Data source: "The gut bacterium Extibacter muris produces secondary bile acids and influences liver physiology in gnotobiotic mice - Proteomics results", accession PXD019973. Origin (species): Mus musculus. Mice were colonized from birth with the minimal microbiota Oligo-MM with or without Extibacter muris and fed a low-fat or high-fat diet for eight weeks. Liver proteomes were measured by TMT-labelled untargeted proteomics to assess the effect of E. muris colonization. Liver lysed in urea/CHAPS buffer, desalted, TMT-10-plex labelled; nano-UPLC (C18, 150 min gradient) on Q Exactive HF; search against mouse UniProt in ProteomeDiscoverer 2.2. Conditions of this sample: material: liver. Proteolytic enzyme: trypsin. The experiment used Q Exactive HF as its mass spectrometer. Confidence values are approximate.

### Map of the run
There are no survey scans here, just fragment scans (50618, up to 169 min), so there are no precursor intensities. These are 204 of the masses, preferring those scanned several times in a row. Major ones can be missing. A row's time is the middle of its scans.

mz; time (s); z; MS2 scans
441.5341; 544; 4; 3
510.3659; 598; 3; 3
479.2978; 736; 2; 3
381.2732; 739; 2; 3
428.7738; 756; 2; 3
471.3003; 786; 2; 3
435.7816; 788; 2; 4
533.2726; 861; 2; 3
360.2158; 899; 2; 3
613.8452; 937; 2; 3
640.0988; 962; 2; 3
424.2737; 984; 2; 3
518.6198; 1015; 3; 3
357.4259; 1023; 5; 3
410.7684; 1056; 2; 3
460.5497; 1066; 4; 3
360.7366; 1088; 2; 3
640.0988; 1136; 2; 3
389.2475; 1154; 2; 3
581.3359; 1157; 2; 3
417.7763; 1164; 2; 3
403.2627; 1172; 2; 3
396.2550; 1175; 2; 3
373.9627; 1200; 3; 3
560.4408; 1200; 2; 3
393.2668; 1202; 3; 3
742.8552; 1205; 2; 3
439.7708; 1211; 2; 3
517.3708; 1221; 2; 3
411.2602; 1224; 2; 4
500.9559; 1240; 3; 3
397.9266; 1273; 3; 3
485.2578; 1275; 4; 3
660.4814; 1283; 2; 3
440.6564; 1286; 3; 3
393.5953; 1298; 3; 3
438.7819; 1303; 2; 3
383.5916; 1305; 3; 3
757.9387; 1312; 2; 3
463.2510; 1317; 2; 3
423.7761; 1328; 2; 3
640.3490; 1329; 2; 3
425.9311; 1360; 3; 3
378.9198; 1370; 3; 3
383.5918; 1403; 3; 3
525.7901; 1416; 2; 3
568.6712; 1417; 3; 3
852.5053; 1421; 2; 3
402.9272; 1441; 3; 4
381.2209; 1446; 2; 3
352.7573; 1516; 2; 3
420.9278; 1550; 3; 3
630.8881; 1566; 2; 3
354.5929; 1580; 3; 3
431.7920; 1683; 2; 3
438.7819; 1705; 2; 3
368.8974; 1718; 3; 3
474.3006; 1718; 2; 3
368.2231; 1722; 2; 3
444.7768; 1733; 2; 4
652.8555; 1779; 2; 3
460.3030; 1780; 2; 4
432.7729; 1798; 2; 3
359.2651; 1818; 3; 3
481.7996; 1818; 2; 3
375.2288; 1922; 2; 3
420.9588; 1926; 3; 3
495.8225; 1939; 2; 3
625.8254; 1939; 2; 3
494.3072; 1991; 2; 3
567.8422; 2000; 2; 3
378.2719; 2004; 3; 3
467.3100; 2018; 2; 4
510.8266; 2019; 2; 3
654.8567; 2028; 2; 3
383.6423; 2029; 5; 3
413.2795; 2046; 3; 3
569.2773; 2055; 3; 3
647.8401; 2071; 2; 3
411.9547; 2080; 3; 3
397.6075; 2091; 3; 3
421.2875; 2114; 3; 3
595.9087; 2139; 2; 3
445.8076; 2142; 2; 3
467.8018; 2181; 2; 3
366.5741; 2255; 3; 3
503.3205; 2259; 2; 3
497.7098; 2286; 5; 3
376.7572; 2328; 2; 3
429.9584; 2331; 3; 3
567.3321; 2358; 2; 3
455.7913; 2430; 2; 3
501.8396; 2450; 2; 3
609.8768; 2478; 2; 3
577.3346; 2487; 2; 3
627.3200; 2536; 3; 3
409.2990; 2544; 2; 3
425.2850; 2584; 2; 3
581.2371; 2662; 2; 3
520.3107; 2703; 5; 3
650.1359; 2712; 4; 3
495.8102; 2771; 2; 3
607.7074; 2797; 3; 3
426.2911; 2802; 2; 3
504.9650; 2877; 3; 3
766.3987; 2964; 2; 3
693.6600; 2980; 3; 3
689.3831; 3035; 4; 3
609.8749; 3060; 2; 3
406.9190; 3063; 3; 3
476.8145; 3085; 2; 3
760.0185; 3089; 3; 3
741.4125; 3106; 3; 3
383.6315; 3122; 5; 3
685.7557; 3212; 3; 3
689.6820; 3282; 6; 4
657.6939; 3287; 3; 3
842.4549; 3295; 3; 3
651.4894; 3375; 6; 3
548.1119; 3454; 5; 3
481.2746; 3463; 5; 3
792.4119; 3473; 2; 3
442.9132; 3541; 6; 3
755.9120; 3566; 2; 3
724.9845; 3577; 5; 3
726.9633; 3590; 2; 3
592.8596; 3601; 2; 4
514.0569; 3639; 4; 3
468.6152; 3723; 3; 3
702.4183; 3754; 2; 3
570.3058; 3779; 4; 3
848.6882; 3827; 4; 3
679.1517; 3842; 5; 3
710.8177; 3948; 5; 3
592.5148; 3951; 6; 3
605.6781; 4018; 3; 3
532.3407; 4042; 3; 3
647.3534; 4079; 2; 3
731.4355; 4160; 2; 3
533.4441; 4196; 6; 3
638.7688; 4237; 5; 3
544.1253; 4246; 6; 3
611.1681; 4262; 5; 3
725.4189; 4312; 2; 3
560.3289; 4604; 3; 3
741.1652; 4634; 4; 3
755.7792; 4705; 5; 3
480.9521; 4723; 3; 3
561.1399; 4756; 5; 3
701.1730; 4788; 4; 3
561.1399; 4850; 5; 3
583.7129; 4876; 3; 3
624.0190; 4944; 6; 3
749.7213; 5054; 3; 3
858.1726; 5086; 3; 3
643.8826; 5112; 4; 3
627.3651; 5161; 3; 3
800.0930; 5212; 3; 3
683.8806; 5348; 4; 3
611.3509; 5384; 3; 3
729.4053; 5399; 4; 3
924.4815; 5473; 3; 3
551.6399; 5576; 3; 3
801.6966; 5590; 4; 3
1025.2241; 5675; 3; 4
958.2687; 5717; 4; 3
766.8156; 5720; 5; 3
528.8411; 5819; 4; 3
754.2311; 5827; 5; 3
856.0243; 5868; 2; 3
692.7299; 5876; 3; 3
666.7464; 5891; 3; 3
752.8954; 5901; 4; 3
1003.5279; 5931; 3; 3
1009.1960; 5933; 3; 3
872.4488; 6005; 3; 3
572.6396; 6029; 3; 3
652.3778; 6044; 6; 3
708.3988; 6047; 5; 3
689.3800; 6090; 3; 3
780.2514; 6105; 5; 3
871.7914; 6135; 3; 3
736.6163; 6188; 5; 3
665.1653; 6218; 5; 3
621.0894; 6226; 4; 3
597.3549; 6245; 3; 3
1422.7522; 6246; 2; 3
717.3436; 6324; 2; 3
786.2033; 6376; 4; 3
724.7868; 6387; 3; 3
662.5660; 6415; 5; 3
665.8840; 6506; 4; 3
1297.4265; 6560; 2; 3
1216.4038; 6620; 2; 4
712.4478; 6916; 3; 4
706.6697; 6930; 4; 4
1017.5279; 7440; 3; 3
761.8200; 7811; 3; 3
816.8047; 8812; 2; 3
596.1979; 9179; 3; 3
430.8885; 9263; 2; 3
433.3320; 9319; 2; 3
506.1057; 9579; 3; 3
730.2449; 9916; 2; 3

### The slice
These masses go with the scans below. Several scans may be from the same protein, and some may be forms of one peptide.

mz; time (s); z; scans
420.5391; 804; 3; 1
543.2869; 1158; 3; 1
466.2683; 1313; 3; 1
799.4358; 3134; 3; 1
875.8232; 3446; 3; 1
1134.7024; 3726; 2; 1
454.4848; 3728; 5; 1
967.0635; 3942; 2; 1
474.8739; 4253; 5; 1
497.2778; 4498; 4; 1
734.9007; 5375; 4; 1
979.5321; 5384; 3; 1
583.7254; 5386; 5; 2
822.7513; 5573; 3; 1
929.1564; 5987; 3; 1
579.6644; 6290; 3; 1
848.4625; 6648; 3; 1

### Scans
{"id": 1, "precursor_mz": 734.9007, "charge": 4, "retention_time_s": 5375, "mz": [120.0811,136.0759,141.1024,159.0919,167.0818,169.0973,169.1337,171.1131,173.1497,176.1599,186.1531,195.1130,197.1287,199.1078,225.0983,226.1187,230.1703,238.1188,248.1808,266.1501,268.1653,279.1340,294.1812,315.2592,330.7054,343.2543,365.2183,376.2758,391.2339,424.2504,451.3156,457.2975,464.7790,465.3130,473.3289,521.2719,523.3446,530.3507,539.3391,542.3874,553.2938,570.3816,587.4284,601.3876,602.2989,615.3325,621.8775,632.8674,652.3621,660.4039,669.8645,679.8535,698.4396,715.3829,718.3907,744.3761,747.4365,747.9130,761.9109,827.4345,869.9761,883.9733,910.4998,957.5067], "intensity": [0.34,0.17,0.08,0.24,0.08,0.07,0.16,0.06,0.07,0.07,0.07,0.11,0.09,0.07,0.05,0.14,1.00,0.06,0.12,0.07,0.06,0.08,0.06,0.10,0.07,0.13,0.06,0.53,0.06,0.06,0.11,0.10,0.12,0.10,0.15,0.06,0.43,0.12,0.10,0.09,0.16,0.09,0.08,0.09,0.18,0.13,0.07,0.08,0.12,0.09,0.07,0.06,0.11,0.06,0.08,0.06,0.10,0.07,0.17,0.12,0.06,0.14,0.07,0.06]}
Suggested sequence: (tmt)-LK(tmt)TQPTDEEMLFIYSHFK(tmt) and a sodium ion in place of a proton (+21.982 Da), position not fixed by the fragments
Confidence in the match: strong
Runners-up: none close
Source protein: Acyl-CoA-binding protein (Dbi, P31786)
Identified fragments: 376.2758 -> y(1), 523.3446 -> y(2), 660.4039 -> y(3), 330.7054 -> y(3)^2, 747.4365 -> y(4), 910.4998 -> y(5), 343.2543 -> b(1), 465.3130 -> b(4)^2, 632.8674 -> b(7)^2, 761.9109 -> b(9)^2, 827.4345 -> b(10)^2, 883.9733 -> b(11)^2, 957.5067 -> b(12)^2, 365.2183 -> y(4)-H2O^2, 315.2592 -> a(1), 120.0811 -> immonium F, 136.0759 -> immonium Y, 230.1703 -> whole tag

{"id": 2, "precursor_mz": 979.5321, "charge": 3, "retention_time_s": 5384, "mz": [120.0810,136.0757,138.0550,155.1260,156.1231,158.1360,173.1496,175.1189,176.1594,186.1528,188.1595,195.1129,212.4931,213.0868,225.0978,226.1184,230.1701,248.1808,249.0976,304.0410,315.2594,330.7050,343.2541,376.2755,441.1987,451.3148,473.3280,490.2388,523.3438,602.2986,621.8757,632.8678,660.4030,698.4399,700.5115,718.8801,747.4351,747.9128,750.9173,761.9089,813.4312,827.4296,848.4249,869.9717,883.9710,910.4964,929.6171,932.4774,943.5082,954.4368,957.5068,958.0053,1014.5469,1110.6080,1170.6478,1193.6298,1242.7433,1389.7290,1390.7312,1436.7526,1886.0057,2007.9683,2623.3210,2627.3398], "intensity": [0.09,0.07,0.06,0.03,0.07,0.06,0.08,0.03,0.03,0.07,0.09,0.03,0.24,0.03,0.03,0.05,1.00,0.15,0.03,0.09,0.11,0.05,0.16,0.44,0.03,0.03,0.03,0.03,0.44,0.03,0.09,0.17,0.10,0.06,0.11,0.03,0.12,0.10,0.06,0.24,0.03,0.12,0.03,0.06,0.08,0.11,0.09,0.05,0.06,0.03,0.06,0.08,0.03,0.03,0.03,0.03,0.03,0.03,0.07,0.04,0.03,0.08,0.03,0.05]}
Suggested sequence: none found

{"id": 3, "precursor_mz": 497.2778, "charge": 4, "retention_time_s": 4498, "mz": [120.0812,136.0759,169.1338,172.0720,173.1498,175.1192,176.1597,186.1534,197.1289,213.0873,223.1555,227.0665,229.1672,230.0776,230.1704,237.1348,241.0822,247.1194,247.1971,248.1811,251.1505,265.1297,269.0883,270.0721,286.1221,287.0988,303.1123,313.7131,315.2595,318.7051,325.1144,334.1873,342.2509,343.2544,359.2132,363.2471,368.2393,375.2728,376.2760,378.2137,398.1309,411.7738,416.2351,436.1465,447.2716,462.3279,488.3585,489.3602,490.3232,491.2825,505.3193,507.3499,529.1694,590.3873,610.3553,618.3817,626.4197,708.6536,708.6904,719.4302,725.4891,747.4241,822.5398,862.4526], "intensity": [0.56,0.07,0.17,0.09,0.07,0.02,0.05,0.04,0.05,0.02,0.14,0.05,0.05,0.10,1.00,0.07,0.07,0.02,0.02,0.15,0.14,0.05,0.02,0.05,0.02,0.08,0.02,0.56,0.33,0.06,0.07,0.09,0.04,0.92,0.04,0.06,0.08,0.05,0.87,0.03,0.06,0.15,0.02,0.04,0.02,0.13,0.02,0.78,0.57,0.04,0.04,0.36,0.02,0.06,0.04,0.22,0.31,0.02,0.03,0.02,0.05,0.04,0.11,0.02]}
Suggested sequence: (tmt)-LFQEDNGMPVHLK(tmt)
Confidence in the match: very strong
Runners-up: none close
Source protein: Cytochrome c oxidase subunit 7A2, mitochondrial (Cox7a2, P48771)
Identified fragments: 376.2760 -> y(1), 489.3602 -> y(2), 626.4197 -> y(3), 313.7131 -> y(3)^2, 725.4891 -> y(4), 363.2471 -> y(4)^2, 822.5398 -> y(5), 411.7738 -> y(5)^2, 343.2544 -> b(1), 490.3232 -> b(2), 618.3817 -> b(3), 747.4241 -> b(4), 862.4526 -> b(5), 315.2595 -> a(1), 462.3279 -> a(2), 590.3873 -> a(3), 719.4302 -> a(4), 169.1338 -> int(PV-CO), 172.0720 -> int(NG), 197.1289 -> int(PV), 223.1555 -> int(HL-CO), 230.0776 -> int(DN), 237.1348 -> int(VH), 251.1505 -> int(HL), 286.1221 -> int(GMP), 287.0988 -> int(DNG), 303.1123 -> int(NGM), 334.1873 -> int(PVH), 447.2716 -> int(PVHL), 120.0812 -> immonium F, 230.1704 -> whole tag

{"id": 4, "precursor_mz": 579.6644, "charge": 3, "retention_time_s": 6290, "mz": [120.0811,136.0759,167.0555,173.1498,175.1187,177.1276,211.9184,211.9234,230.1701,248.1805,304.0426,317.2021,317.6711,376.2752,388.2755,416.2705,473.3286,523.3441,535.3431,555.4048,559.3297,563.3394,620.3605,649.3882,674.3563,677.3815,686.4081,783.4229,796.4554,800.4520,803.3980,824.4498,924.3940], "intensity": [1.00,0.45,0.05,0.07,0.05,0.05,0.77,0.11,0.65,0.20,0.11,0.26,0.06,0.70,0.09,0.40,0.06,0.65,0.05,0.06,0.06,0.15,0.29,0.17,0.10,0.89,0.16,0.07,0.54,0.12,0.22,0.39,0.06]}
Suggested sequence: (tmt)-SVFGGFINYFK(tmt)
Confidence in the match: very strong
Runners-up: none close
Source protein: Synaptosomal-associated protein 29 (Snap29, Q9ERB0)
Identified fragments: 376.2752 -> y(1), 523.3441 -> y(2), 686.4081 -> y(3), 800.4520 -> y(4), 317.2021 -> b(1), 416.2705 -> b(2), 563.3394 -> b(3), 620.3605 -> b(4), 677.3815 -> b(5), 824.4498 -> b(6), 783.4229 -> y(4)-NH3, 388.2755 -> a(2), 535.3431 -> a(3), 649.3882 -> a(5), 796.4554 -> a(6), 120.0811 -> immonium F, 136.0759 -> immonium Y, 230.1701 -> whole tag

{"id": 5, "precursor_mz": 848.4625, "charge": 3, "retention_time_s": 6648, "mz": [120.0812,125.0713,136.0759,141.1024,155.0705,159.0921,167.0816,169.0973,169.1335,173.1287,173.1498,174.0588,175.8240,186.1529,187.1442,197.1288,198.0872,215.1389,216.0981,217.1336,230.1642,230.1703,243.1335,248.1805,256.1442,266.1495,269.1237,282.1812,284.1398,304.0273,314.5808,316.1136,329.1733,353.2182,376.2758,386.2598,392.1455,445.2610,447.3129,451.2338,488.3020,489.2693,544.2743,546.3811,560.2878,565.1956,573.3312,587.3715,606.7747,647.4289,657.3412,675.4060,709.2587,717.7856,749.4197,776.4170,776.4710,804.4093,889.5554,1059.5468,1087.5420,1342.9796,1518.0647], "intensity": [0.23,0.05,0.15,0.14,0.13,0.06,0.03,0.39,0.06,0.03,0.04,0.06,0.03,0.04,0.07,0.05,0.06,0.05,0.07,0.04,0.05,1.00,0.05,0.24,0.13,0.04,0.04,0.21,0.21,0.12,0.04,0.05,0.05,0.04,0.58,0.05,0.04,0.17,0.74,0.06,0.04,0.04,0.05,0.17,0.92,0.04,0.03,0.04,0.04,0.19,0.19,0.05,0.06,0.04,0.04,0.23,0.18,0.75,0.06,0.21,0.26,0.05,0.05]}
Suggested sequence: (tmt)-SQDPFPWPALANTLETVAK(tmt)
Confidence in the match: strong
Runners-up: none close
Source protein: Glutathione hydrolase 5 proenzyme (Ggt5, Q9Z2A9)
Identified fragments: 376.2758 -> y(1), 447.3129 -> y(2), 546.3811 -> y(3), 647.4289 -> y(4), 776.4710 -> y(5), 889.5554 -> y(6), 445.2610 -> b(2), 560.2878 -> b(3), 657.3412 -> b(4), 804.4093 -> b(5), 1087.5420 -> b(7), 776.4170 -> a(5), 1059.5468 -> a(7), 141.1024 -> int(PA-CO), 169.0973 -> int(PA), 187.1442 -> int(TL-CO), 197.1288 -> int(TL-H2O), 198.0872 -> int(NT-H2O), 215.1389 -> int(TL), 216.0981 -> int(NT), 243.1335 -> int(LE), 256.1442 -> int(PW-CO), 282.1812 -> int(PAL), 284.1398 -> int(PW), 353.2182 -> int(PALA), 120.0812 -> immonium F, 159.0921 -> immonium W, 230.1703 -> whole tag

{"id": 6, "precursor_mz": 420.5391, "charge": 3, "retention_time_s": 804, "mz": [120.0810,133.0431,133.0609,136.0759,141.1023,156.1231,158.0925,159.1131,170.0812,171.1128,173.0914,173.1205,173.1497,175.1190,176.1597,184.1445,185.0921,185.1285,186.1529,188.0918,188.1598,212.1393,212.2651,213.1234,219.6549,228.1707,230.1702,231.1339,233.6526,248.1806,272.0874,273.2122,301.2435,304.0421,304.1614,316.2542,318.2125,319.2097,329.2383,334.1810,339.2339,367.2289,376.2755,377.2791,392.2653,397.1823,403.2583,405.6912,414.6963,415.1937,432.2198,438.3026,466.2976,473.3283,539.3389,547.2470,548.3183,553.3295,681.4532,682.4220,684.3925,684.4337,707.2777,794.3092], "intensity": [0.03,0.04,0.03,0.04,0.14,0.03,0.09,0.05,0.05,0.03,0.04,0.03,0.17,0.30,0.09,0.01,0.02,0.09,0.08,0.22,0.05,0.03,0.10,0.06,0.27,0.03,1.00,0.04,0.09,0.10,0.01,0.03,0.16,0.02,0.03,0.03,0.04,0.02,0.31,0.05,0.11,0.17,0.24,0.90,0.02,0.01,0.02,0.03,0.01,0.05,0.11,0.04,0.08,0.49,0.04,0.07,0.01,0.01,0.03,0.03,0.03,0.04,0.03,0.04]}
Suggested sequence: (tmt)-VHSC(cam)DQER
Confidence in the match: very strong
Runners-up: none close
Source protein: SPARC-related modular calcium-binding protein 1 (Smoc1, Q8BLY1)
Identified fragments: 175.1190 -> y(1), 304.1614 -> y(2), 432.2198 -> y(3), 547.2470 -> y(4), 707.2777 -> y(5), 794.3092 -> y(6), 329.2383 -> b(1), 466.2976 -> b(2), 233.6526 -> b(2)^2, 553.3295 -> b(3), 414.6963 -> b(5)^2, 158.0925 -> y(1)-NH3, 415.1937 -> y(3)-NH3, 405.6912 -> b(5)-H2O^2, 301.2435 -> a(1), 438.3026 -> a(2), 133.0431 -> immonium C(cam), 230.1702 -> whole tag

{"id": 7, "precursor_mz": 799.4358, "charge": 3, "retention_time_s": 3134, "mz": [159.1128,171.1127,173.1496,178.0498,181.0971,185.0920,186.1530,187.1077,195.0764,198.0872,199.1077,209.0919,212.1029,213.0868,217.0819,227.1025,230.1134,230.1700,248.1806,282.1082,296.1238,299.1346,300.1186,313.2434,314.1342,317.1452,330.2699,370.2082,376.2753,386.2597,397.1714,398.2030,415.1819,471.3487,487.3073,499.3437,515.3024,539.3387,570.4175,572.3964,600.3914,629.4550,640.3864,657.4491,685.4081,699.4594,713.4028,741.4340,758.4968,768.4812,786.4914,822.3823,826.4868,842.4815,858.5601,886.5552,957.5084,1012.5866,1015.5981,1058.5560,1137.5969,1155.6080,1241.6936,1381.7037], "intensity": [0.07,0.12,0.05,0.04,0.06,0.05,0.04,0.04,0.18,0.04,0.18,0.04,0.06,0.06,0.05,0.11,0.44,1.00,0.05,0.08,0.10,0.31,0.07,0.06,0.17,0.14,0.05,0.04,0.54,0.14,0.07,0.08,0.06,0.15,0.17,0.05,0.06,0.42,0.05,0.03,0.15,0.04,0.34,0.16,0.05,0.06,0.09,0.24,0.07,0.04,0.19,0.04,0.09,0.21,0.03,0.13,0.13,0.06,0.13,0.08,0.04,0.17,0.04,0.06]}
Suggested sequence: TQSVLK(tmt)EPEPTDTTTYK(tmt)
Confidence in the match: very strong
Runners-up: none close
Source protein: NADH dehydrogenase [ubiquinone] flavoprotein 3, mitochondrial (Ndufv3, Q8BK30)
Identified fragments: 376.2753 -> y(1), 539.3387 -> y(2), 640.3864 -> y(3), 741.4340 -> y(4), 842.4815 -> y(5), 957.5084 -> y(6), 1058.5560 -> y(7), 1155.6080 -> y(8), 1381.7037 -> y(10), 230.1134 -> b(2), 317.1452 -> b(3), 886.5552 -> b(6), 1015.5981 -> b(7), 1241.6936 -> b(9), 1137.5969 -> y(8)-H2O, 212.1029 -> b(2)-H2O, 213.0868 -> b(2)-NH3, 299.1346 -> b(3)-H2O, 300.1186 -> b(3)-NH3, 398.2030 -> b(4)-H2O, 858.5601 -> a(6), 159.1128 -> int(SV-CO), 171.1127 -> int(PT-CO), 181.0971 -> int(PT-H2O), 187.1077 -> int(SV), 199.1077 -> int(PT), 209.0919 -> int(EP-H2O), 217.0819 -> int(TD), 227.1025 -> int(EP), 296.1238 -> int(PTD-H2O), 314.1342 -> int(PTD), 415.1819 -> int(PTDT), 471.3487 -> int(LK(tmt)), 487.3073 -> int(K(tmt)E), 570.4175 -> int(VLK(tmt)), 600.3914 -> int(LK(tmt)E), 657.4491 -> int(SVLK(tmt)), 699.4594 -> int(VLK(tmt)E), 713.4028 -> int(K(tmt)EPE), 230.1700 -> whole tag

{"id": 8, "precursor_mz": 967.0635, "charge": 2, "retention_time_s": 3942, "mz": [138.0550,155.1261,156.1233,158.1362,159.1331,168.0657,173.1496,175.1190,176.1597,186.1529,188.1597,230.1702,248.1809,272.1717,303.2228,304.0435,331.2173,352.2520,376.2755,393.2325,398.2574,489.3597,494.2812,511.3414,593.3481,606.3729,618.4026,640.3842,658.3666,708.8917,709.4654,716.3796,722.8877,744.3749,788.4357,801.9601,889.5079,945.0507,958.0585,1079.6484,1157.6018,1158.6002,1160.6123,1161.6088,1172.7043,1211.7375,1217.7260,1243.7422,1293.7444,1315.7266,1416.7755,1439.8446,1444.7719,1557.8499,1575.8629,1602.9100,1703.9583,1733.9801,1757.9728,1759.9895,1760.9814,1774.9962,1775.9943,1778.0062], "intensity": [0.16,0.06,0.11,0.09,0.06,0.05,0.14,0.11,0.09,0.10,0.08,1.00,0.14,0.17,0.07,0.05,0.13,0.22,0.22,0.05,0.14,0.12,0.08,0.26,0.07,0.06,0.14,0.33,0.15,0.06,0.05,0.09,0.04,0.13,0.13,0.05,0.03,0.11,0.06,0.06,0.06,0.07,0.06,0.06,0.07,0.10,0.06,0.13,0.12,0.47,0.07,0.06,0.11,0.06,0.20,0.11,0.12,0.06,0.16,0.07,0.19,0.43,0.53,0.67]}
Suggested sequence: (tmt)-TYVEK(tmt)VDELK(tmt) with a sodium ion in place of a proton (+21.982 Da); the site is not settled
Confidence in the match: strong
Runners-up: none close
Source protein: Acyl-CoA-binding protein (Dbi, P31786)
Identified fragments: 376.2755 -> y(1), 489.3597 -> y(2), 618.4026 -> y(3), 1211.7375 -> y(6), 606.3729 -> y(6)^2, 1439.8446 -> y(8), 1602.9100 -> y(9), 801.9601 -> y(9)^2, 331.2173 -> b(1), 494.2812 -> b(2), 593.3481 -> b(3), 1079.6484 -> b(5), 1315.7266 -> b(7), 658.3666 -> b(7)^2, 1444.7719 -> b(8), 722.8877 -> b(8)^2, 1557.8499 -> b(9), 303.2228 -> a(1), 1416.7755 -> a(8), 958.0585 -> p-H2O^2, 230.1702 -> whole tag

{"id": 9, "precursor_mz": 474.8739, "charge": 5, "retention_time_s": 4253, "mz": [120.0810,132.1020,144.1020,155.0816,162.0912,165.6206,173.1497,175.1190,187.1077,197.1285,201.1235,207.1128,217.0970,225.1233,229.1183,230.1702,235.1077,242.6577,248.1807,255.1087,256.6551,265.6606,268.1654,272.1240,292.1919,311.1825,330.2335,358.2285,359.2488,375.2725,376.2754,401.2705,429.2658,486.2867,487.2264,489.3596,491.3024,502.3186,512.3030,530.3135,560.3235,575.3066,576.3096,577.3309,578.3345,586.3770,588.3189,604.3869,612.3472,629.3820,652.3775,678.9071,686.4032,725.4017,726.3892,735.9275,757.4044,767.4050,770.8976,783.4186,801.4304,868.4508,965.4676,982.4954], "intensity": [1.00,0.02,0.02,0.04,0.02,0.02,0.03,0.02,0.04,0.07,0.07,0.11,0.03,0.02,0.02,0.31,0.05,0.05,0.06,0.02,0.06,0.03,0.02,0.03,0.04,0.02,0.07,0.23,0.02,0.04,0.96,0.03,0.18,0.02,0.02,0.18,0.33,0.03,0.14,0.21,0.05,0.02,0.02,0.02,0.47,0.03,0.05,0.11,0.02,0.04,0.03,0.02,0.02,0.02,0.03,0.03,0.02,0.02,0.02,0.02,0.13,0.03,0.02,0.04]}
Suggested sequence: (tmt)-QATVGDVNTDRPGLLDLK(tmt)
Confidence in the match: very strong
Runners-up: none close
Source protein: Acyl-CoA-binding protein (Dbi, P31786)
Identified fragments: 376.2754 -> y(1), 489.3596 -> y(2), 604.3869 -> y(3), 678.9071 -> y(10)^2, 735.9275 -> y(11)^2, 358.2285 -> b(1), 429.2658 -> b(2), 530.3135 -> b(3), 629.3820 -> b(4), 686.4032 -> b(5), 801.4304 -> b(6), 770.8976 -> b(13)^2, 359.2488 -> y(1)-NH3, 586.3770 -> y(3)-H2O, 512.3030 -> b(3)-H2O, 783.4186 -> b(6)-H2O, 330.2335 -> a(1), 401.2705 -> a(2), 502.3186 -> a(3), 155.0816 -> int(PG), 201.1235 -> int(TV), 229.1183 -> int(LD), 268.1654 -> int(PGL), 272.1240 -> int(VGD), 311.1825 -> int(RPG), 487.2264 -> int(NTDR), 230.1702 -> whole tag

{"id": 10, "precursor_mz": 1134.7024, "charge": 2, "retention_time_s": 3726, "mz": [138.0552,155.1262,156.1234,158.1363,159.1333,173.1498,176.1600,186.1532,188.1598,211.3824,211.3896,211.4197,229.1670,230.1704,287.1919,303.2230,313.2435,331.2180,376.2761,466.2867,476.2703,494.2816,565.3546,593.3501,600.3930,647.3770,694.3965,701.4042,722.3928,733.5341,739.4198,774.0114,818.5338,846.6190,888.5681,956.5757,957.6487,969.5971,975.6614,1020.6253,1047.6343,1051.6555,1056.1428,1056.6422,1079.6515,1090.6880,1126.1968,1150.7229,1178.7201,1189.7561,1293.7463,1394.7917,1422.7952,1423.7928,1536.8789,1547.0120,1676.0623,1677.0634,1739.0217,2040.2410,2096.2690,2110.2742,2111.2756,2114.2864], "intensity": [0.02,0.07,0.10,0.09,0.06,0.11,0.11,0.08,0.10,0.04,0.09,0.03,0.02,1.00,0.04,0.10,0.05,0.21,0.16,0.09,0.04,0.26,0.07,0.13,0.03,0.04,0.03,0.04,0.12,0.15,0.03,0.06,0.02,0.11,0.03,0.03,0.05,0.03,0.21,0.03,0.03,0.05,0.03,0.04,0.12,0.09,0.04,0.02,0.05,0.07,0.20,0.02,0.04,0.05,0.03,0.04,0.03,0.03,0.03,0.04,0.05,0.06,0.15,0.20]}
Relative to scan 8, the neutral mass is about 335.28 Da heavier. Shared peaks include that scan's b(1), b(2), b(3), b(5) and y(1). Shifted by that mass, divided by the ion's charge: that scan's y(6) to 1547.0120 (y(7) here), y(6)^2 to 774.0114 (y(7)^2 here), y(9)^2 to 969.5971 (y(10)^2 here).
Suggested sequence: (tmt)-TYVEK(tmt)VDELK(tmt)K(tmt)
Confidence in the match: very strong
Runners-up: none close
Source protein: Acyl-CoA-binding protein (Dbi, P31786)
Identified fragments: 376.2761 -> y(1), 733.5341 -> y(2), 846.6190 -> y(3), 975.6614 -> y(4), 1090.6880 -> y(5), 1189.7561 -> y(6), 1547.0120 -> y(7), 774.0114 -> y(7)^2, 1676.0623 -> y(8), 969.5971 -> y(10)^2, 331.2180 -> b(1), 494.2816 -> b(2), 593.3501 -> b(3), 722.3928 -> b(4), 1079.6515 -> b(5), 1178.7201 -> b(6), 1293.7463 -> b(7), 647.3770 -> b(7)^2, 1422.7952 -> b(8), 957.6487 -> y(4)-H2O, 476.2703 -> b(2)-H2O, 303.2230 -> a(1), 466.2867 -> a(2), 565.3546 -> a(3), 694.3965 -> a(4), 1051.6555 -> a(5), 1150.7229 -> a(6), 1394.7917 -> a(8), 1126.1968 -> p-NH3^2, 600.3930 -> int(ELK(tmt)), 701.4042 -> int(EK(tmt)VD), 230.1704 -> whole tag, 1423.7928 -> b(8) iso1, 1677.0634 -> y(8) iso1

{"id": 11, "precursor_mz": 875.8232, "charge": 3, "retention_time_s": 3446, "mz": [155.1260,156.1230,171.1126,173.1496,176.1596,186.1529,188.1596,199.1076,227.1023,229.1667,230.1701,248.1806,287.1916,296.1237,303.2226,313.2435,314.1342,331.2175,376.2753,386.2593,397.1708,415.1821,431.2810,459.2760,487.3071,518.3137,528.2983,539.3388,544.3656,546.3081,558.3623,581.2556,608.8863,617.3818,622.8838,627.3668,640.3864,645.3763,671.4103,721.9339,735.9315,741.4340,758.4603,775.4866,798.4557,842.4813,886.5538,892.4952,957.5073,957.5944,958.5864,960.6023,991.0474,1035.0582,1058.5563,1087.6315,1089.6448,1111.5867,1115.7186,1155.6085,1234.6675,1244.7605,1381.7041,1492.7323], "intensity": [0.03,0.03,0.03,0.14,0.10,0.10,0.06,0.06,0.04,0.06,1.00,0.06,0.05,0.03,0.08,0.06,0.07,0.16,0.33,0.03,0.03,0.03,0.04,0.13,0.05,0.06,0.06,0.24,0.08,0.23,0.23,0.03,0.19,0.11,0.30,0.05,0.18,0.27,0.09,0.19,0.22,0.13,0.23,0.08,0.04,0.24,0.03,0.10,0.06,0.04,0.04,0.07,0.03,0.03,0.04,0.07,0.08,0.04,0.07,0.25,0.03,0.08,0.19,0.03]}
Compared with scan 7, this peptide measures about 229.16 Da heavier. Shared peaks include that scan's y(2), y(3), y(4), y(5), y(6), y(7), y(8) and y(10). Moved by the same mass: that scan's b(2) to 459.2760, b(3) to 546.3081, b(6) to 1115.7186, b(7) to 1244.7605.
Suggested sequence: (tmt)-TQSVLK(tmt)EPEPTDTTTYK(tmt)
Confidence in the match: very strong
Runners-up: none close
Source protein: NADH dehydrogenase [ubiquinone] flavoprotein 3, mitochondrial (Ndufv3, Q8BK30)
Identified fragments: 376.2753 -> y(1), 539.3388 -> y(2), 640.3864 -> y(3), 741.4340 -> y(4), 842.4813 -> y(5), 957.5073 -> y(6), 1058.5563 -> y(7), 1155.6085 -> y(8), 1381.7041 -> y(10), 991.0474 -> y(13)^2, 331.2175 -> b(1), 459.2760 -> b(2), 546.3081 -> b(3), 645.3763 -> b(4), 758.4603 -> b(5), 1115.7186 -> b(6), 558.3623 -> b(6)^2, 1244.7605 -> b(7), 622.8838 -> b(7)^2, 671.4103 -> b(8)^2, 735.9315 -> b(9)^2, 892.4952 -> b(12)^2, 1492.7323 -> y(11)-H2O, 528.2983 -> b(3)-H2O, 627.3668 -> b(4)-H2O, 1035.0582 -> b(15)-H2O^2, 303.2226 -> a(1), 431.2810 -> a(2), 518.3137 -> a(3), 617.3818 -> a(4), 171.1126 -> int(PT-CO), 199.1076 -> int(PT), 227.1023 -> int(EP), 296.1237 -> int(PTD-H2O), 314.1342 -> int(PTD), 415.1821 -> int(PTDT), 487.3071 -> int(K(tmt)E), 230.1701 -> whole tag

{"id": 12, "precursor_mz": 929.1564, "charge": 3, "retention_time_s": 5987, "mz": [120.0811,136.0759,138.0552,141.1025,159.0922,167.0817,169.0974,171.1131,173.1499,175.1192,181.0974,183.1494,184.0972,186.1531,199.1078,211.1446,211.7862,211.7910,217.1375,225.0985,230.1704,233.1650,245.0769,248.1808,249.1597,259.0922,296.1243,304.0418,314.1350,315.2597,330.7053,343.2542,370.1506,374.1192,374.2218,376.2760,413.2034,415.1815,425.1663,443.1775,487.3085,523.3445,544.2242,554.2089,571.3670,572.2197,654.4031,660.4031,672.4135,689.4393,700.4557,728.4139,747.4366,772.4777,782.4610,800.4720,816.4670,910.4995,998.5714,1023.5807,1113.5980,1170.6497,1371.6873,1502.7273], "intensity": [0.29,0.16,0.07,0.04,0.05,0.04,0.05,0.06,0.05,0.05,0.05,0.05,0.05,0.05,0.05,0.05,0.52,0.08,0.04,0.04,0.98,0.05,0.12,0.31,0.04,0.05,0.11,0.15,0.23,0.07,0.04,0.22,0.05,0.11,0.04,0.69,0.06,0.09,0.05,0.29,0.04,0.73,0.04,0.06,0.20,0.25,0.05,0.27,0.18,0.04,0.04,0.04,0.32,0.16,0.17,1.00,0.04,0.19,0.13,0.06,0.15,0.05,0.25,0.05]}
Relative to scan 1, this peptide measures about 151.13 Da lighter. Shared peaks include that scan's b(1), y(1), y(2), y(3), y(3)^2, y(4) and y(5).
Suggested sequence: (tmt)-LK(succ)TQPTDEEMLFIYSHFK(tmt)
Confidence in the match: strong
Runners-up: none close
Source protein: Acyl-CoA-binding protein (Dbi, P31786)
Identified fragments: 376.2760 -> y(1), 523.3445 -> y(2), 660.4031 -> y(3), 330.7053 -> y(3)^2, 747.4366 -> y(4), 374.2218 -> y(4)^2, 910.4995 -> y(5), 1023.5807 -> y(6), 1170.6497 -> y(7), 343.2542 -> b(1), 571.3670 -> b(2), 672.4135 -> b(3), 800.4720 -> b(4), 998.5714 -> b(6), 1113.5980 -> b(7), 1371.6873 -> b(9), 1502.7273 -> b(10), 654.4031 -> b(3)-H2O, 782.4610 -> b(4)-H2O, 315.2597 -> a(1), 772.4777 -> a(4), 171.1131 -> int(PT-CO), 181.0974 -> int(PT-H2O), 199.1078 -> int(PT), 225.0985 -> int(SH), 245.0769 -> int(DE), 259.0922 -> int(EE), 296.1243 -> int(PTD-H2O), 314.1350 -> int(PTD), 374.1192 -> int(DEE), 443.1775 -> int(PTDE), 572.2197 -> int(PTDEE), 120.0811 -> immonium F, 136.0759 -> immonium Y, 230.1704 -> whole tag

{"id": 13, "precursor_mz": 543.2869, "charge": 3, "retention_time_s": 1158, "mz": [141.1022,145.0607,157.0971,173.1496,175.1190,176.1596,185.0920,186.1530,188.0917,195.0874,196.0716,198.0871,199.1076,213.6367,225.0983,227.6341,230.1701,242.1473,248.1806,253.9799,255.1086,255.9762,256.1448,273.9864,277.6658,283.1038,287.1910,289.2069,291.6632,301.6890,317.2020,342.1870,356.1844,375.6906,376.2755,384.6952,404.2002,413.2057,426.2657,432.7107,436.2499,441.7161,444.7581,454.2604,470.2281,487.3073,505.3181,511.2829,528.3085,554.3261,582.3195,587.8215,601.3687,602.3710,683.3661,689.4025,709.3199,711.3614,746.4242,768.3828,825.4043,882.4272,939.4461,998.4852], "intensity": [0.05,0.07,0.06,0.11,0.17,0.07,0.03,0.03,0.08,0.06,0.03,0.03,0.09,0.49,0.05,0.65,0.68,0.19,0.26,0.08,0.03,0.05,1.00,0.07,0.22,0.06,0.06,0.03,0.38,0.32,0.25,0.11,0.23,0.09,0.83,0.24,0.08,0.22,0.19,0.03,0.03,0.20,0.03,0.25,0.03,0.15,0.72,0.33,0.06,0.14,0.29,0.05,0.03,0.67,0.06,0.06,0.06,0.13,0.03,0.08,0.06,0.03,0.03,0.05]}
Suggested sequence: (tmt)-SHGAEGGGGSPEK(tmt)
Confidence in the match: very strong
Runners-up: none close
Source protein: Ubiquitin carboxyl-terminal hydrolase MINDY-1 (Mindy1, Q76LS9)
Identified fragments: 376.2755 -> y(1), 505.3181 -> y(2), 602.3710 -> y(3), 301.6890 -> y(3)^2, 689.4025 -> y(4), 746.4242 -> y(5), 317.2020 -> b(1), 454.2604 -> b(2), 227.6341 -> b(2)^2, 511.2829 -> b(3), 256.1448 -> b(3)^2, 582.3195 -> b(4), 291.6632 -> b(4)^2, 711.3614 -> b(5), 356.1844 -> b(5)^2, 768.3828 -> b(6), 384.6952 -> b(6)^2, 825.4043 -> b(7), 413.2057 -> b(7)^2, 882.4272 -> b(8), 441.7161 -> b(8)^2, 939.4461 -> b(9), 470.2281 -> b(9)^2, 487.3073 -> y(2)-H2O, 436.2499 -> b(2)-H2O, 375.6906 -> b(6)-H2O^2, 404.2002 -> b(7)-H2O^2, 432.7107 -> b(8)-H2O^2, 289.2069 -> a(1), 426.2657 -> a(2), 554.3261 -> a(4), 683.3661 -> a(5), 145.0607 -> int(GS), 157.0971 -> int(SP-CO), 185.0920 -> int(SP), 195.0874 -> int(HG), 230.1701 -> whole tag

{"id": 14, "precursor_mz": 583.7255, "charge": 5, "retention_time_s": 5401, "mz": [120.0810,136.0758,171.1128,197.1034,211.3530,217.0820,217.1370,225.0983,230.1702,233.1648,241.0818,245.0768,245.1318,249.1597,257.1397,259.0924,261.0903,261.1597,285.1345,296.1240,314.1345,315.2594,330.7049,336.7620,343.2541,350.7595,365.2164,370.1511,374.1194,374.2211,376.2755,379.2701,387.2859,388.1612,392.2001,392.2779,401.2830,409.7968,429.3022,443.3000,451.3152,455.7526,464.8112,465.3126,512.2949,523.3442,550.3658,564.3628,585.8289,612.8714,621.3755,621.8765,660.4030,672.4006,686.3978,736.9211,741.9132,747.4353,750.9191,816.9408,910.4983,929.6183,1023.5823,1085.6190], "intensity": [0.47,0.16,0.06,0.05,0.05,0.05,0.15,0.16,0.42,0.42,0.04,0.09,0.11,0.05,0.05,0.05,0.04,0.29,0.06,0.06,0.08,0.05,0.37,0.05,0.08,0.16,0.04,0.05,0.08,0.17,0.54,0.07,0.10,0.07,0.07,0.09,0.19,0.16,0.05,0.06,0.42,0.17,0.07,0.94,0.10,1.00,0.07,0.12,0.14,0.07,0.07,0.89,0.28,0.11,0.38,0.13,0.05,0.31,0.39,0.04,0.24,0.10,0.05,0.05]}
Compared with scan 1, this peptide measures about 21.98 Da lighter. Shared peaks include that scan's b(1), b(4)^2, y(1), y(2), y(3), y(3)^2, y(4) and y(5). Shifted by that mass, divided by the ion's charge: that scan's b(7)^2 to 621.8765, b(9)^2 to 750.9191.
Suggested sequence: (tmt)-LK(tmt)TQPTDEEMLFIYSHFK(tmt)
Confidence in the match: very strong
Runners-up: none close
Source protein: Acyl-CoA-binding protein (Dbi, P31786)
Identified fragments: 376.2755 -> y(1), 523.3442 -> y(2), 660.4030 -> y(3), 330.7049 -> y(3)^2, 747.4353 -> y(4), 374.2211 -> y(4)^2, 910.4983 -> y(5), 455.7526 -> y(5)^2, 1023.5823 -> y(6), 512.2949 -> y(6)^2, 585.8289 -> y(7)^2, 343.2541 -> b(1), 350.7595 -> b(2)^2, 401.2830 -> b(3)^2, 929.6183 -> b(4), 465.3126 -> b(4)^2, 564.3628 -> b(6)^2, 621.8765 -> b(7)^2, 686.3978 -> b(8)^2, 750.9191 -> b(9)^2, 365.2164 -> y(4)-H2O^2, 392.2779 -> b(3)-H2O^2, 612.8714 -> b(7)-H2O^2, 741.9132 -> b(9)-H2O^2, 315.2594 -> a(1), 197.1034 -> int(SH-CO), 217.0820 -> int(TD), 217.1370 -> int(ML-CO), 225.0983 -> int(SH), 233.1648 -> int(LF-CO), 241.0818 -> int(EE-H2O), 245.0768 -> int(DE), 245.1318 -> int(ML), 257.1397 -> int(HF-CO), 259.0924 -> int(EE), 261.0903 -> int(EM), 261.1597 -> int(LF), 285.1345 -> int(HF), 296.1240 -> int(PTD-H2O), 314.1345 -> int(PTD), 370.1511 -> int(YSH-H2O), 374.1194 -> int(DEE), 388.1612 -> int(YSH), 392.2001 -> int(MLF), 120.0810 -> immonium F, 136.0758 -> immonium Y, 230.1702 -> whole tag

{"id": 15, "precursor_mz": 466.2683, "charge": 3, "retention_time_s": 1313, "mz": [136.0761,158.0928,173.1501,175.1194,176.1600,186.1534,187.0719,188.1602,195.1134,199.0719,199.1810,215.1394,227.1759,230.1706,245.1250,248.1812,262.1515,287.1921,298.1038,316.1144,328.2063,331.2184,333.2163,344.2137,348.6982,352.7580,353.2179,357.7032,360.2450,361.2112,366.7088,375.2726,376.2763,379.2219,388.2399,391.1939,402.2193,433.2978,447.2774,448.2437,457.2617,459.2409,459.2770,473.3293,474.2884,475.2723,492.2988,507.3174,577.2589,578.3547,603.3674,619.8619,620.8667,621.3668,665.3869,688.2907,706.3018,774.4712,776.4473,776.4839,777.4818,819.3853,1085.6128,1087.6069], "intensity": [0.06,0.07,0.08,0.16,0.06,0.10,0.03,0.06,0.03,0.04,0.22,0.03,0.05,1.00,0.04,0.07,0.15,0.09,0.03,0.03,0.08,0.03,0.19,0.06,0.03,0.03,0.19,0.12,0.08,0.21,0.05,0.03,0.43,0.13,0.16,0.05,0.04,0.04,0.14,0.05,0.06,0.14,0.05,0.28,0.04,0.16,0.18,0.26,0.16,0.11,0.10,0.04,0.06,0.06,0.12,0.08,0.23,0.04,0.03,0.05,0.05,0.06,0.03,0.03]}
Suggested sequence: GTSK(tmt)ESAMK(tmt)
Confidence in the match: very strong
Runners-up: none close
Source protein: Acyl-CoA-binding protein (Dbi, P31786)
Identified fragments: 376.2763 -> y(1), 507.3174 -> y(2), 578.3547 -> y(3), 665.3869 -> y(4), 619.8619 -> y(7)^2, 603.3674 -> b(4), 366.7088 -> b(5)^2, 357.7032 -> b(5)-H2O^2, 230.1706 -> whole tag

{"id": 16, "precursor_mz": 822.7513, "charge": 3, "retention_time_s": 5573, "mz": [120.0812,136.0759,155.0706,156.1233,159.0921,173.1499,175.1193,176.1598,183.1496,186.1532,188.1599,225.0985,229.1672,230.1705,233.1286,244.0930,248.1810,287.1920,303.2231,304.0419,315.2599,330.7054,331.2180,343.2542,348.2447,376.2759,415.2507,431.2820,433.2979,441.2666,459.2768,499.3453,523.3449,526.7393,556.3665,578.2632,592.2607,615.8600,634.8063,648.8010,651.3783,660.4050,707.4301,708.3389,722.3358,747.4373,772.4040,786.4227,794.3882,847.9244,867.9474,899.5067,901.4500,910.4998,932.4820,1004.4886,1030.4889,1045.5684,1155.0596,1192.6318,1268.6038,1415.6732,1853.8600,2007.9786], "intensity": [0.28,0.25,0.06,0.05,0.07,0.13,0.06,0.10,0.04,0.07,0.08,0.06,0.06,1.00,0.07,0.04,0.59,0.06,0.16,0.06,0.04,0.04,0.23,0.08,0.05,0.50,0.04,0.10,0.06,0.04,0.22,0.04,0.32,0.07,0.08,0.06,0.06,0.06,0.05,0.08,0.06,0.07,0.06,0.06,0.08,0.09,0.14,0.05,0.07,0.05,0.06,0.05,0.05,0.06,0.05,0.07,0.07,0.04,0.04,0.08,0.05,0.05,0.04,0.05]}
Suggested sequence: no reliable match

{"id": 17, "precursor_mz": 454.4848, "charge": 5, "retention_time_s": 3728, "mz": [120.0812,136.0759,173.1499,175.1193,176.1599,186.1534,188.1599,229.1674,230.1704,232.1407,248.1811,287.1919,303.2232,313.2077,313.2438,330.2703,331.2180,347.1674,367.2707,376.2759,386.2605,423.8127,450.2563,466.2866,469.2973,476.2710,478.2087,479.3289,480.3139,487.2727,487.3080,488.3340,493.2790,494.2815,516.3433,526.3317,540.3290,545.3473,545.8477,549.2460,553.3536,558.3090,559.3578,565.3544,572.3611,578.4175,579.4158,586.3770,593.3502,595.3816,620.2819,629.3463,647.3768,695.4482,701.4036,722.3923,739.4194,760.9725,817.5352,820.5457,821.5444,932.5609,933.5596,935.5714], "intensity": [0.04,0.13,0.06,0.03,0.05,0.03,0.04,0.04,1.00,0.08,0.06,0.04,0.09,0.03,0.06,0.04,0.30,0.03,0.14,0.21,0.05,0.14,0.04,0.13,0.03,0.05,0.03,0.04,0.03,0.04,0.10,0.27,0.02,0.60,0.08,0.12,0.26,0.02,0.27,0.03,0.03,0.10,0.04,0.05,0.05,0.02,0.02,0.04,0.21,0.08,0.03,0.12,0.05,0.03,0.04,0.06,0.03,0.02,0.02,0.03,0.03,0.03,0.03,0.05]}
The same neutral mass as scan 10, in a different charge state and at about the same time. The peaks in common include scan 10's b(1), b(2), b(3), b(4), b(7)^2 and y(1).
Suggested sequence: (tmt)-TYVEK(tmt)VDELK(tmt)K(tmt)
Confidence in the match: very strong
Runners-up: none close
Source protein: Acyl-CoA-binding protein (Dbi, P31786)
Identified fragments: 376.2759 -> y(1), 367.2707 -> y(2)^2, 423.8127 -> y(3)^2, 488.3340 -> y(4)^2, 545.8477 -> y(5)^2, 595.3816 -> y(6)^2, 516.3433 -> y(7)^3, 559.3578 -> y(8)^3, 331.2180 -> b(1), 494.2815 -> b(2), 593.3502 -> b(3), 722.3923 -> b(4), 540.3290 -> b(5)^2, 647.3768 -> b(7)^2, 479.3289 -> y(4)-H2O^2, 586.3770 -> y(6)-H2O^2, 476.2710 -> b(2)-H2O, 303.2232 -> a(1), 466.2866 -> a(2), 565.3544 -> a(3), 469.2973 -> int(EK(tmt)-H2O), 487.3080 -> int(EK(tmt)), 572.3611 -> int(K(tmt)VD), 701.4036 -> int(EK(tmt)VD), 136.0759 -> immonium Y, 230.1704 -> whole tag

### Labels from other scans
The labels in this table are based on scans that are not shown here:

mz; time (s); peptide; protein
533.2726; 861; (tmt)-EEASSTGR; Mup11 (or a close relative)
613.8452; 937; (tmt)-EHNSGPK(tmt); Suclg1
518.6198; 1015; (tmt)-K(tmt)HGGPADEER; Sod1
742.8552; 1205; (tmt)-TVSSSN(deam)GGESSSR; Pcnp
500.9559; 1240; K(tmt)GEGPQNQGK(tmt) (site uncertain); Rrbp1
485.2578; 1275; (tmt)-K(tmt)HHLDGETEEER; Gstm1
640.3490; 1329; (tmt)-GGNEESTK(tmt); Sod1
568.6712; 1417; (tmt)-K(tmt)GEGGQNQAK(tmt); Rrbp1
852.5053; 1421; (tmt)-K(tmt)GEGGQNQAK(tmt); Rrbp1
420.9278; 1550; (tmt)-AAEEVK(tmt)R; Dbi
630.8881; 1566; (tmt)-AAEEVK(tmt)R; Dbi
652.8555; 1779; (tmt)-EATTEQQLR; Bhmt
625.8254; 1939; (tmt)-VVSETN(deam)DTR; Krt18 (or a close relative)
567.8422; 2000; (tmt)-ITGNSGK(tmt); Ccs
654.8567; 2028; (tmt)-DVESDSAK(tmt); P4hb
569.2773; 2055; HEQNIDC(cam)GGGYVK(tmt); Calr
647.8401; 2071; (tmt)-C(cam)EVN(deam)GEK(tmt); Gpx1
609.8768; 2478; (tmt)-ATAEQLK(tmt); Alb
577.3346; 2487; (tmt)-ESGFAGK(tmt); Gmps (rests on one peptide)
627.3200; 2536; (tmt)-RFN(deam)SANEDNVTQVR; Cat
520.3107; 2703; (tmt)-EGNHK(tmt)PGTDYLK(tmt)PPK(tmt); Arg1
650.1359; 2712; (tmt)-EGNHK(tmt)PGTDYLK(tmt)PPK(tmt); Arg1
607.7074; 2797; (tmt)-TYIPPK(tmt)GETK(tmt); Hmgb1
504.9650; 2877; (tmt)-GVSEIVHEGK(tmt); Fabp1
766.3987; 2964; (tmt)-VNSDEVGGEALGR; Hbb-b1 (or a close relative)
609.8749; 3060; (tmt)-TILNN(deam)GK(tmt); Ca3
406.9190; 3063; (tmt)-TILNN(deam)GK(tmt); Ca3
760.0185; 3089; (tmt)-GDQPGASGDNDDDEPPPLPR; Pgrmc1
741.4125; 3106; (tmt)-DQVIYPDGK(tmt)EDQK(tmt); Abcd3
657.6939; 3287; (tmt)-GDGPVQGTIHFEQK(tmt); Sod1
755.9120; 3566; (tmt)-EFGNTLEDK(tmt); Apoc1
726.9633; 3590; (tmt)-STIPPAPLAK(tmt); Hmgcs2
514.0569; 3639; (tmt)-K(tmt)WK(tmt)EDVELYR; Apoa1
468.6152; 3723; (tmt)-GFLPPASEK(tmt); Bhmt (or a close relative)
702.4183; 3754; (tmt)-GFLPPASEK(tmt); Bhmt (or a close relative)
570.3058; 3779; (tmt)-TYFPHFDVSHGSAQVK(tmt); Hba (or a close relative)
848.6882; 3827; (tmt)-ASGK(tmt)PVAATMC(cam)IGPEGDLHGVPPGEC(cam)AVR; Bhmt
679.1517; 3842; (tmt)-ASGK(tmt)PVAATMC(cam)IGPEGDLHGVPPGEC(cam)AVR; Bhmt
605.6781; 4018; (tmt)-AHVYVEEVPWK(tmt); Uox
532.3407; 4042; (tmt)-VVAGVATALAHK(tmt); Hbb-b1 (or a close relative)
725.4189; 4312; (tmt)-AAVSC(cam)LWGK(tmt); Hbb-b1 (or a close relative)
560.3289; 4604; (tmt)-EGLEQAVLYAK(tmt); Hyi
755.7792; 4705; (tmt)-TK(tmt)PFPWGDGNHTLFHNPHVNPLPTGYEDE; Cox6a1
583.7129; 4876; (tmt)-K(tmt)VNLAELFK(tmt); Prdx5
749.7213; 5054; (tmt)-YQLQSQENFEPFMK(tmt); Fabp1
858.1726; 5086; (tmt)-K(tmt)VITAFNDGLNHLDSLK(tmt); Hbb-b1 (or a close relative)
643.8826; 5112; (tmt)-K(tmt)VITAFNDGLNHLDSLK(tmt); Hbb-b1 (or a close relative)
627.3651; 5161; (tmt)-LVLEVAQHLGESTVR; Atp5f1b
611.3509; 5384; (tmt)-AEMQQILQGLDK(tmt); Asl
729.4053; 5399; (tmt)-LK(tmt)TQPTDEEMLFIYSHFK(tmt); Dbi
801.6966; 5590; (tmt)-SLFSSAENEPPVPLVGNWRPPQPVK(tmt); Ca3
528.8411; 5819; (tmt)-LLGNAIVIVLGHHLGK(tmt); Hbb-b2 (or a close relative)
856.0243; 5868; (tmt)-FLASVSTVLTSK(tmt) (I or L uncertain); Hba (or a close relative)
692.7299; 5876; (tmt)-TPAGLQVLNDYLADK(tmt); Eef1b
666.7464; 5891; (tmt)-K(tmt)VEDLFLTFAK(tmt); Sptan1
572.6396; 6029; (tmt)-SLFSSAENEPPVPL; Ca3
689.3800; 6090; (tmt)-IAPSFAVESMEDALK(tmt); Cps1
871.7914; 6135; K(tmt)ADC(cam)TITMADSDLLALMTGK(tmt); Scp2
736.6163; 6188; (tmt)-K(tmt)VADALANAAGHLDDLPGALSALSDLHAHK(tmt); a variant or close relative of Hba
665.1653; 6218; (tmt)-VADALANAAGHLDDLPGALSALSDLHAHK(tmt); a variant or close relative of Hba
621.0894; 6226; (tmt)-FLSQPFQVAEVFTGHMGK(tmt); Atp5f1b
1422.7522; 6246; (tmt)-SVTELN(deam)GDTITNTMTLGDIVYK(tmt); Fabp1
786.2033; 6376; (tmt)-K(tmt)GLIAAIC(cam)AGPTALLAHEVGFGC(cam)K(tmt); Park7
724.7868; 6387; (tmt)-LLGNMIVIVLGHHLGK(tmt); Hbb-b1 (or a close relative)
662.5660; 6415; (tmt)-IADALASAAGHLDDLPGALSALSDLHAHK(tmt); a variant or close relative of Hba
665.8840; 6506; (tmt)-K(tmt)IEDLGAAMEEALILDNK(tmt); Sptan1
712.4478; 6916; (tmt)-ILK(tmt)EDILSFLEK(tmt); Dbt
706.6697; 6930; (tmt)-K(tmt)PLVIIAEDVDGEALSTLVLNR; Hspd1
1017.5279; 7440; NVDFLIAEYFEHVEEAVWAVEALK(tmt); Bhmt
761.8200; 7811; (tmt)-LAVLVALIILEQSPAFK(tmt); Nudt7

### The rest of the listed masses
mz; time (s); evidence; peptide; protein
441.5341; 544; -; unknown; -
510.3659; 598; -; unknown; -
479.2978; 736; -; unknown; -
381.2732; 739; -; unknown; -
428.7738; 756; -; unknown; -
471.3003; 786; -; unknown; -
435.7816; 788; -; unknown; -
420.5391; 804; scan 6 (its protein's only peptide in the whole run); (tmt)-VHSC(cam)DQER; Smoc1 (rests on one peptide)
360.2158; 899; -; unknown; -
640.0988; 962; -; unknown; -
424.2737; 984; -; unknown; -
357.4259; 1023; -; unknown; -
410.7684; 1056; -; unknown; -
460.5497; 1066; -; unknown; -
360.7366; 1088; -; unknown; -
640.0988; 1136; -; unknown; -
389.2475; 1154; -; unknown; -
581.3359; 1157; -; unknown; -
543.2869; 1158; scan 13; (tmt)-SHGAEGGGGSPEK(tmt); Mindy1
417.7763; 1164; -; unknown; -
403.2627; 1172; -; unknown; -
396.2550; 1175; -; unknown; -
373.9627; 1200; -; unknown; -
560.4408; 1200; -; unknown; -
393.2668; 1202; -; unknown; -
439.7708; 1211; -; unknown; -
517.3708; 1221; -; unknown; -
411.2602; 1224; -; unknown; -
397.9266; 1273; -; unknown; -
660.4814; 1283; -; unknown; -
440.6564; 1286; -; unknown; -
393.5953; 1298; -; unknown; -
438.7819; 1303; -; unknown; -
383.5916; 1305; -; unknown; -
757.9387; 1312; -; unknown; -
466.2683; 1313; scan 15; GTSK(tmt)ESAMK(tmt); Dbi
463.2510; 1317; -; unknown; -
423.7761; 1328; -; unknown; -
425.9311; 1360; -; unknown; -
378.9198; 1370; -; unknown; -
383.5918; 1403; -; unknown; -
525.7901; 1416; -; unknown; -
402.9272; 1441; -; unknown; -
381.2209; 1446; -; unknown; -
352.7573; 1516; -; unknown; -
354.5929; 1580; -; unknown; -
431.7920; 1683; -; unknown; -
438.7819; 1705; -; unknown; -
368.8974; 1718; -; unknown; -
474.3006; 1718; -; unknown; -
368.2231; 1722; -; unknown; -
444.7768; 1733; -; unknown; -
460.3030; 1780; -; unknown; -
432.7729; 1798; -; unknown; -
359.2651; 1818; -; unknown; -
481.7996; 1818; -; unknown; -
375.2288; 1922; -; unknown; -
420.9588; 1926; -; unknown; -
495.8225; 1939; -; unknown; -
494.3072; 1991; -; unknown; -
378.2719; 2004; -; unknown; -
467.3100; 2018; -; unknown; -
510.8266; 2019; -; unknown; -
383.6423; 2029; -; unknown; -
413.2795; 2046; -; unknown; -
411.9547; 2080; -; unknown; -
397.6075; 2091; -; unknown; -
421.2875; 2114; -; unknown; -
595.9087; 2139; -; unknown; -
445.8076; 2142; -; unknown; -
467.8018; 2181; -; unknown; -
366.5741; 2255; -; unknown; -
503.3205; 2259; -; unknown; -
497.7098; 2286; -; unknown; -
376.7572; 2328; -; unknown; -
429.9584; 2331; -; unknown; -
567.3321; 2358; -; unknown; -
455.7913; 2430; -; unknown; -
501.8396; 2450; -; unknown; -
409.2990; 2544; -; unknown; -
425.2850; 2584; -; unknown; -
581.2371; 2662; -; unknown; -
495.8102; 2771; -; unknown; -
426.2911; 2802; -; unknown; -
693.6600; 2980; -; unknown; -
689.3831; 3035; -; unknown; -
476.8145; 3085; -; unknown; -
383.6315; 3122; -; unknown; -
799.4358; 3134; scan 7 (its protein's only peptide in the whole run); TQSVLK(tmt)EPEPTDTTTYK(tmt); Ndufv3 (rests on one peptide)
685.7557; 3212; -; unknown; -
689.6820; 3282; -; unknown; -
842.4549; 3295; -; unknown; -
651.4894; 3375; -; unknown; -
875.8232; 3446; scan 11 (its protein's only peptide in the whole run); (tmt)-TQSVLK(tmt)EPEPTDTTTYK(tmt); Ndufv3 (rests on one peptide)
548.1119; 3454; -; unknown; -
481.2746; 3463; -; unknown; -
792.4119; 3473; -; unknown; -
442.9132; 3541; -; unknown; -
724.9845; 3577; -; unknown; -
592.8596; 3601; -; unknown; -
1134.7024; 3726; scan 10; (tmt)-TYVEK(tmt)VDELK(tmt)K(tmt); Dbi
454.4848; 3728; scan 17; (tmt)-TYVEK(tmt)VDELK(tmt)K(tmt); Dbi
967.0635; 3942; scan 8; (tmt)-TYVEK(tmt)VDELK(tmt) with a sodium ion in place of a proton (+21.982 Da); the site is not settled; Dbi
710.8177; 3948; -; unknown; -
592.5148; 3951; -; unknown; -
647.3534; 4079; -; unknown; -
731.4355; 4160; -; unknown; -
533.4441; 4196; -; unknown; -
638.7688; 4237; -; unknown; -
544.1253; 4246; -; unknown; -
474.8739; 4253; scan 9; (tmt)-QATVGDVNTDRPGLLDLK(tmt); Dbi
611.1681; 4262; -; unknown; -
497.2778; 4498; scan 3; (tmt)-LFQEDNGMPVHLK(tmt); Cox7a2
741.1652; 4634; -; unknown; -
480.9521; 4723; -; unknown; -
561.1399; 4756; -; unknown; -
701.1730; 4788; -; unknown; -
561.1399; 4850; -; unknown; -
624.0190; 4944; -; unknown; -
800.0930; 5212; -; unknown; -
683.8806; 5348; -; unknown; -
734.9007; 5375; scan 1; (tmt)-LK(tmt)TQPTDEEMLFIYSHFK(tmt) and a sodium ion in place of a proton (+21.982 Da), position not fixed by the fragments; Dbi
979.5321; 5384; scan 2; unknown; -
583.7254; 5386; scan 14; (tmt)-LK(tmt)TQPTDEEMLFIYSHFK(tmt); Dbi
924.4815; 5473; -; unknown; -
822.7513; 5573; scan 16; unknown; -
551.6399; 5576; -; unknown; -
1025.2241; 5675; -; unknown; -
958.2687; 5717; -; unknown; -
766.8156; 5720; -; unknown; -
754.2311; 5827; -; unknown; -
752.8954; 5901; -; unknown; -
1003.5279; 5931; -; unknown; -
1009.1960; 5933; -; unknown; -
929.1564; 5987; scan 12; (tmt)-LK(succ)TQPTDEEMLFIYSHFK(tmt); Dbi
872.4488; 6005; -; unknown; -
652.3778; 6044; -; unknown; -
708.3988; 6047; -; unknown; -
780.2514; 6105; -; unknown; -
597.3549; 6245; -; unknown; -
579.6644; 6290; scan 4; (tmt)-SVFGGFINYFK(tmt); Snap29
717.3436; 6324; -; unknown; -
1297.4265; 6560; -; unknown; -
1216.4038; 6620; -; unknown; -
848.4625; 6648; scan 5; (tmt)-SQDPFPWPALANTLETVAK(tmt); Ggt5
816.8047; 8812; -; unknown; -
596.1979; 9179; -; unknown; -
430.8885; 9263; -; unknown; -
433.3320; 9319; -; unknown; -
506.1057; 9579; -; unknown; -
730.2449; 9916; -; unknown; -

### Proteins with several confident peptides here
- Scans 1, 8, 9, 10, 12, 14, 15 and 17: 5 peptides of Acyl-CoA-binding protein (Dbi, P31786). These scans cover residues 16-51 and 64-83 of its 87 residues.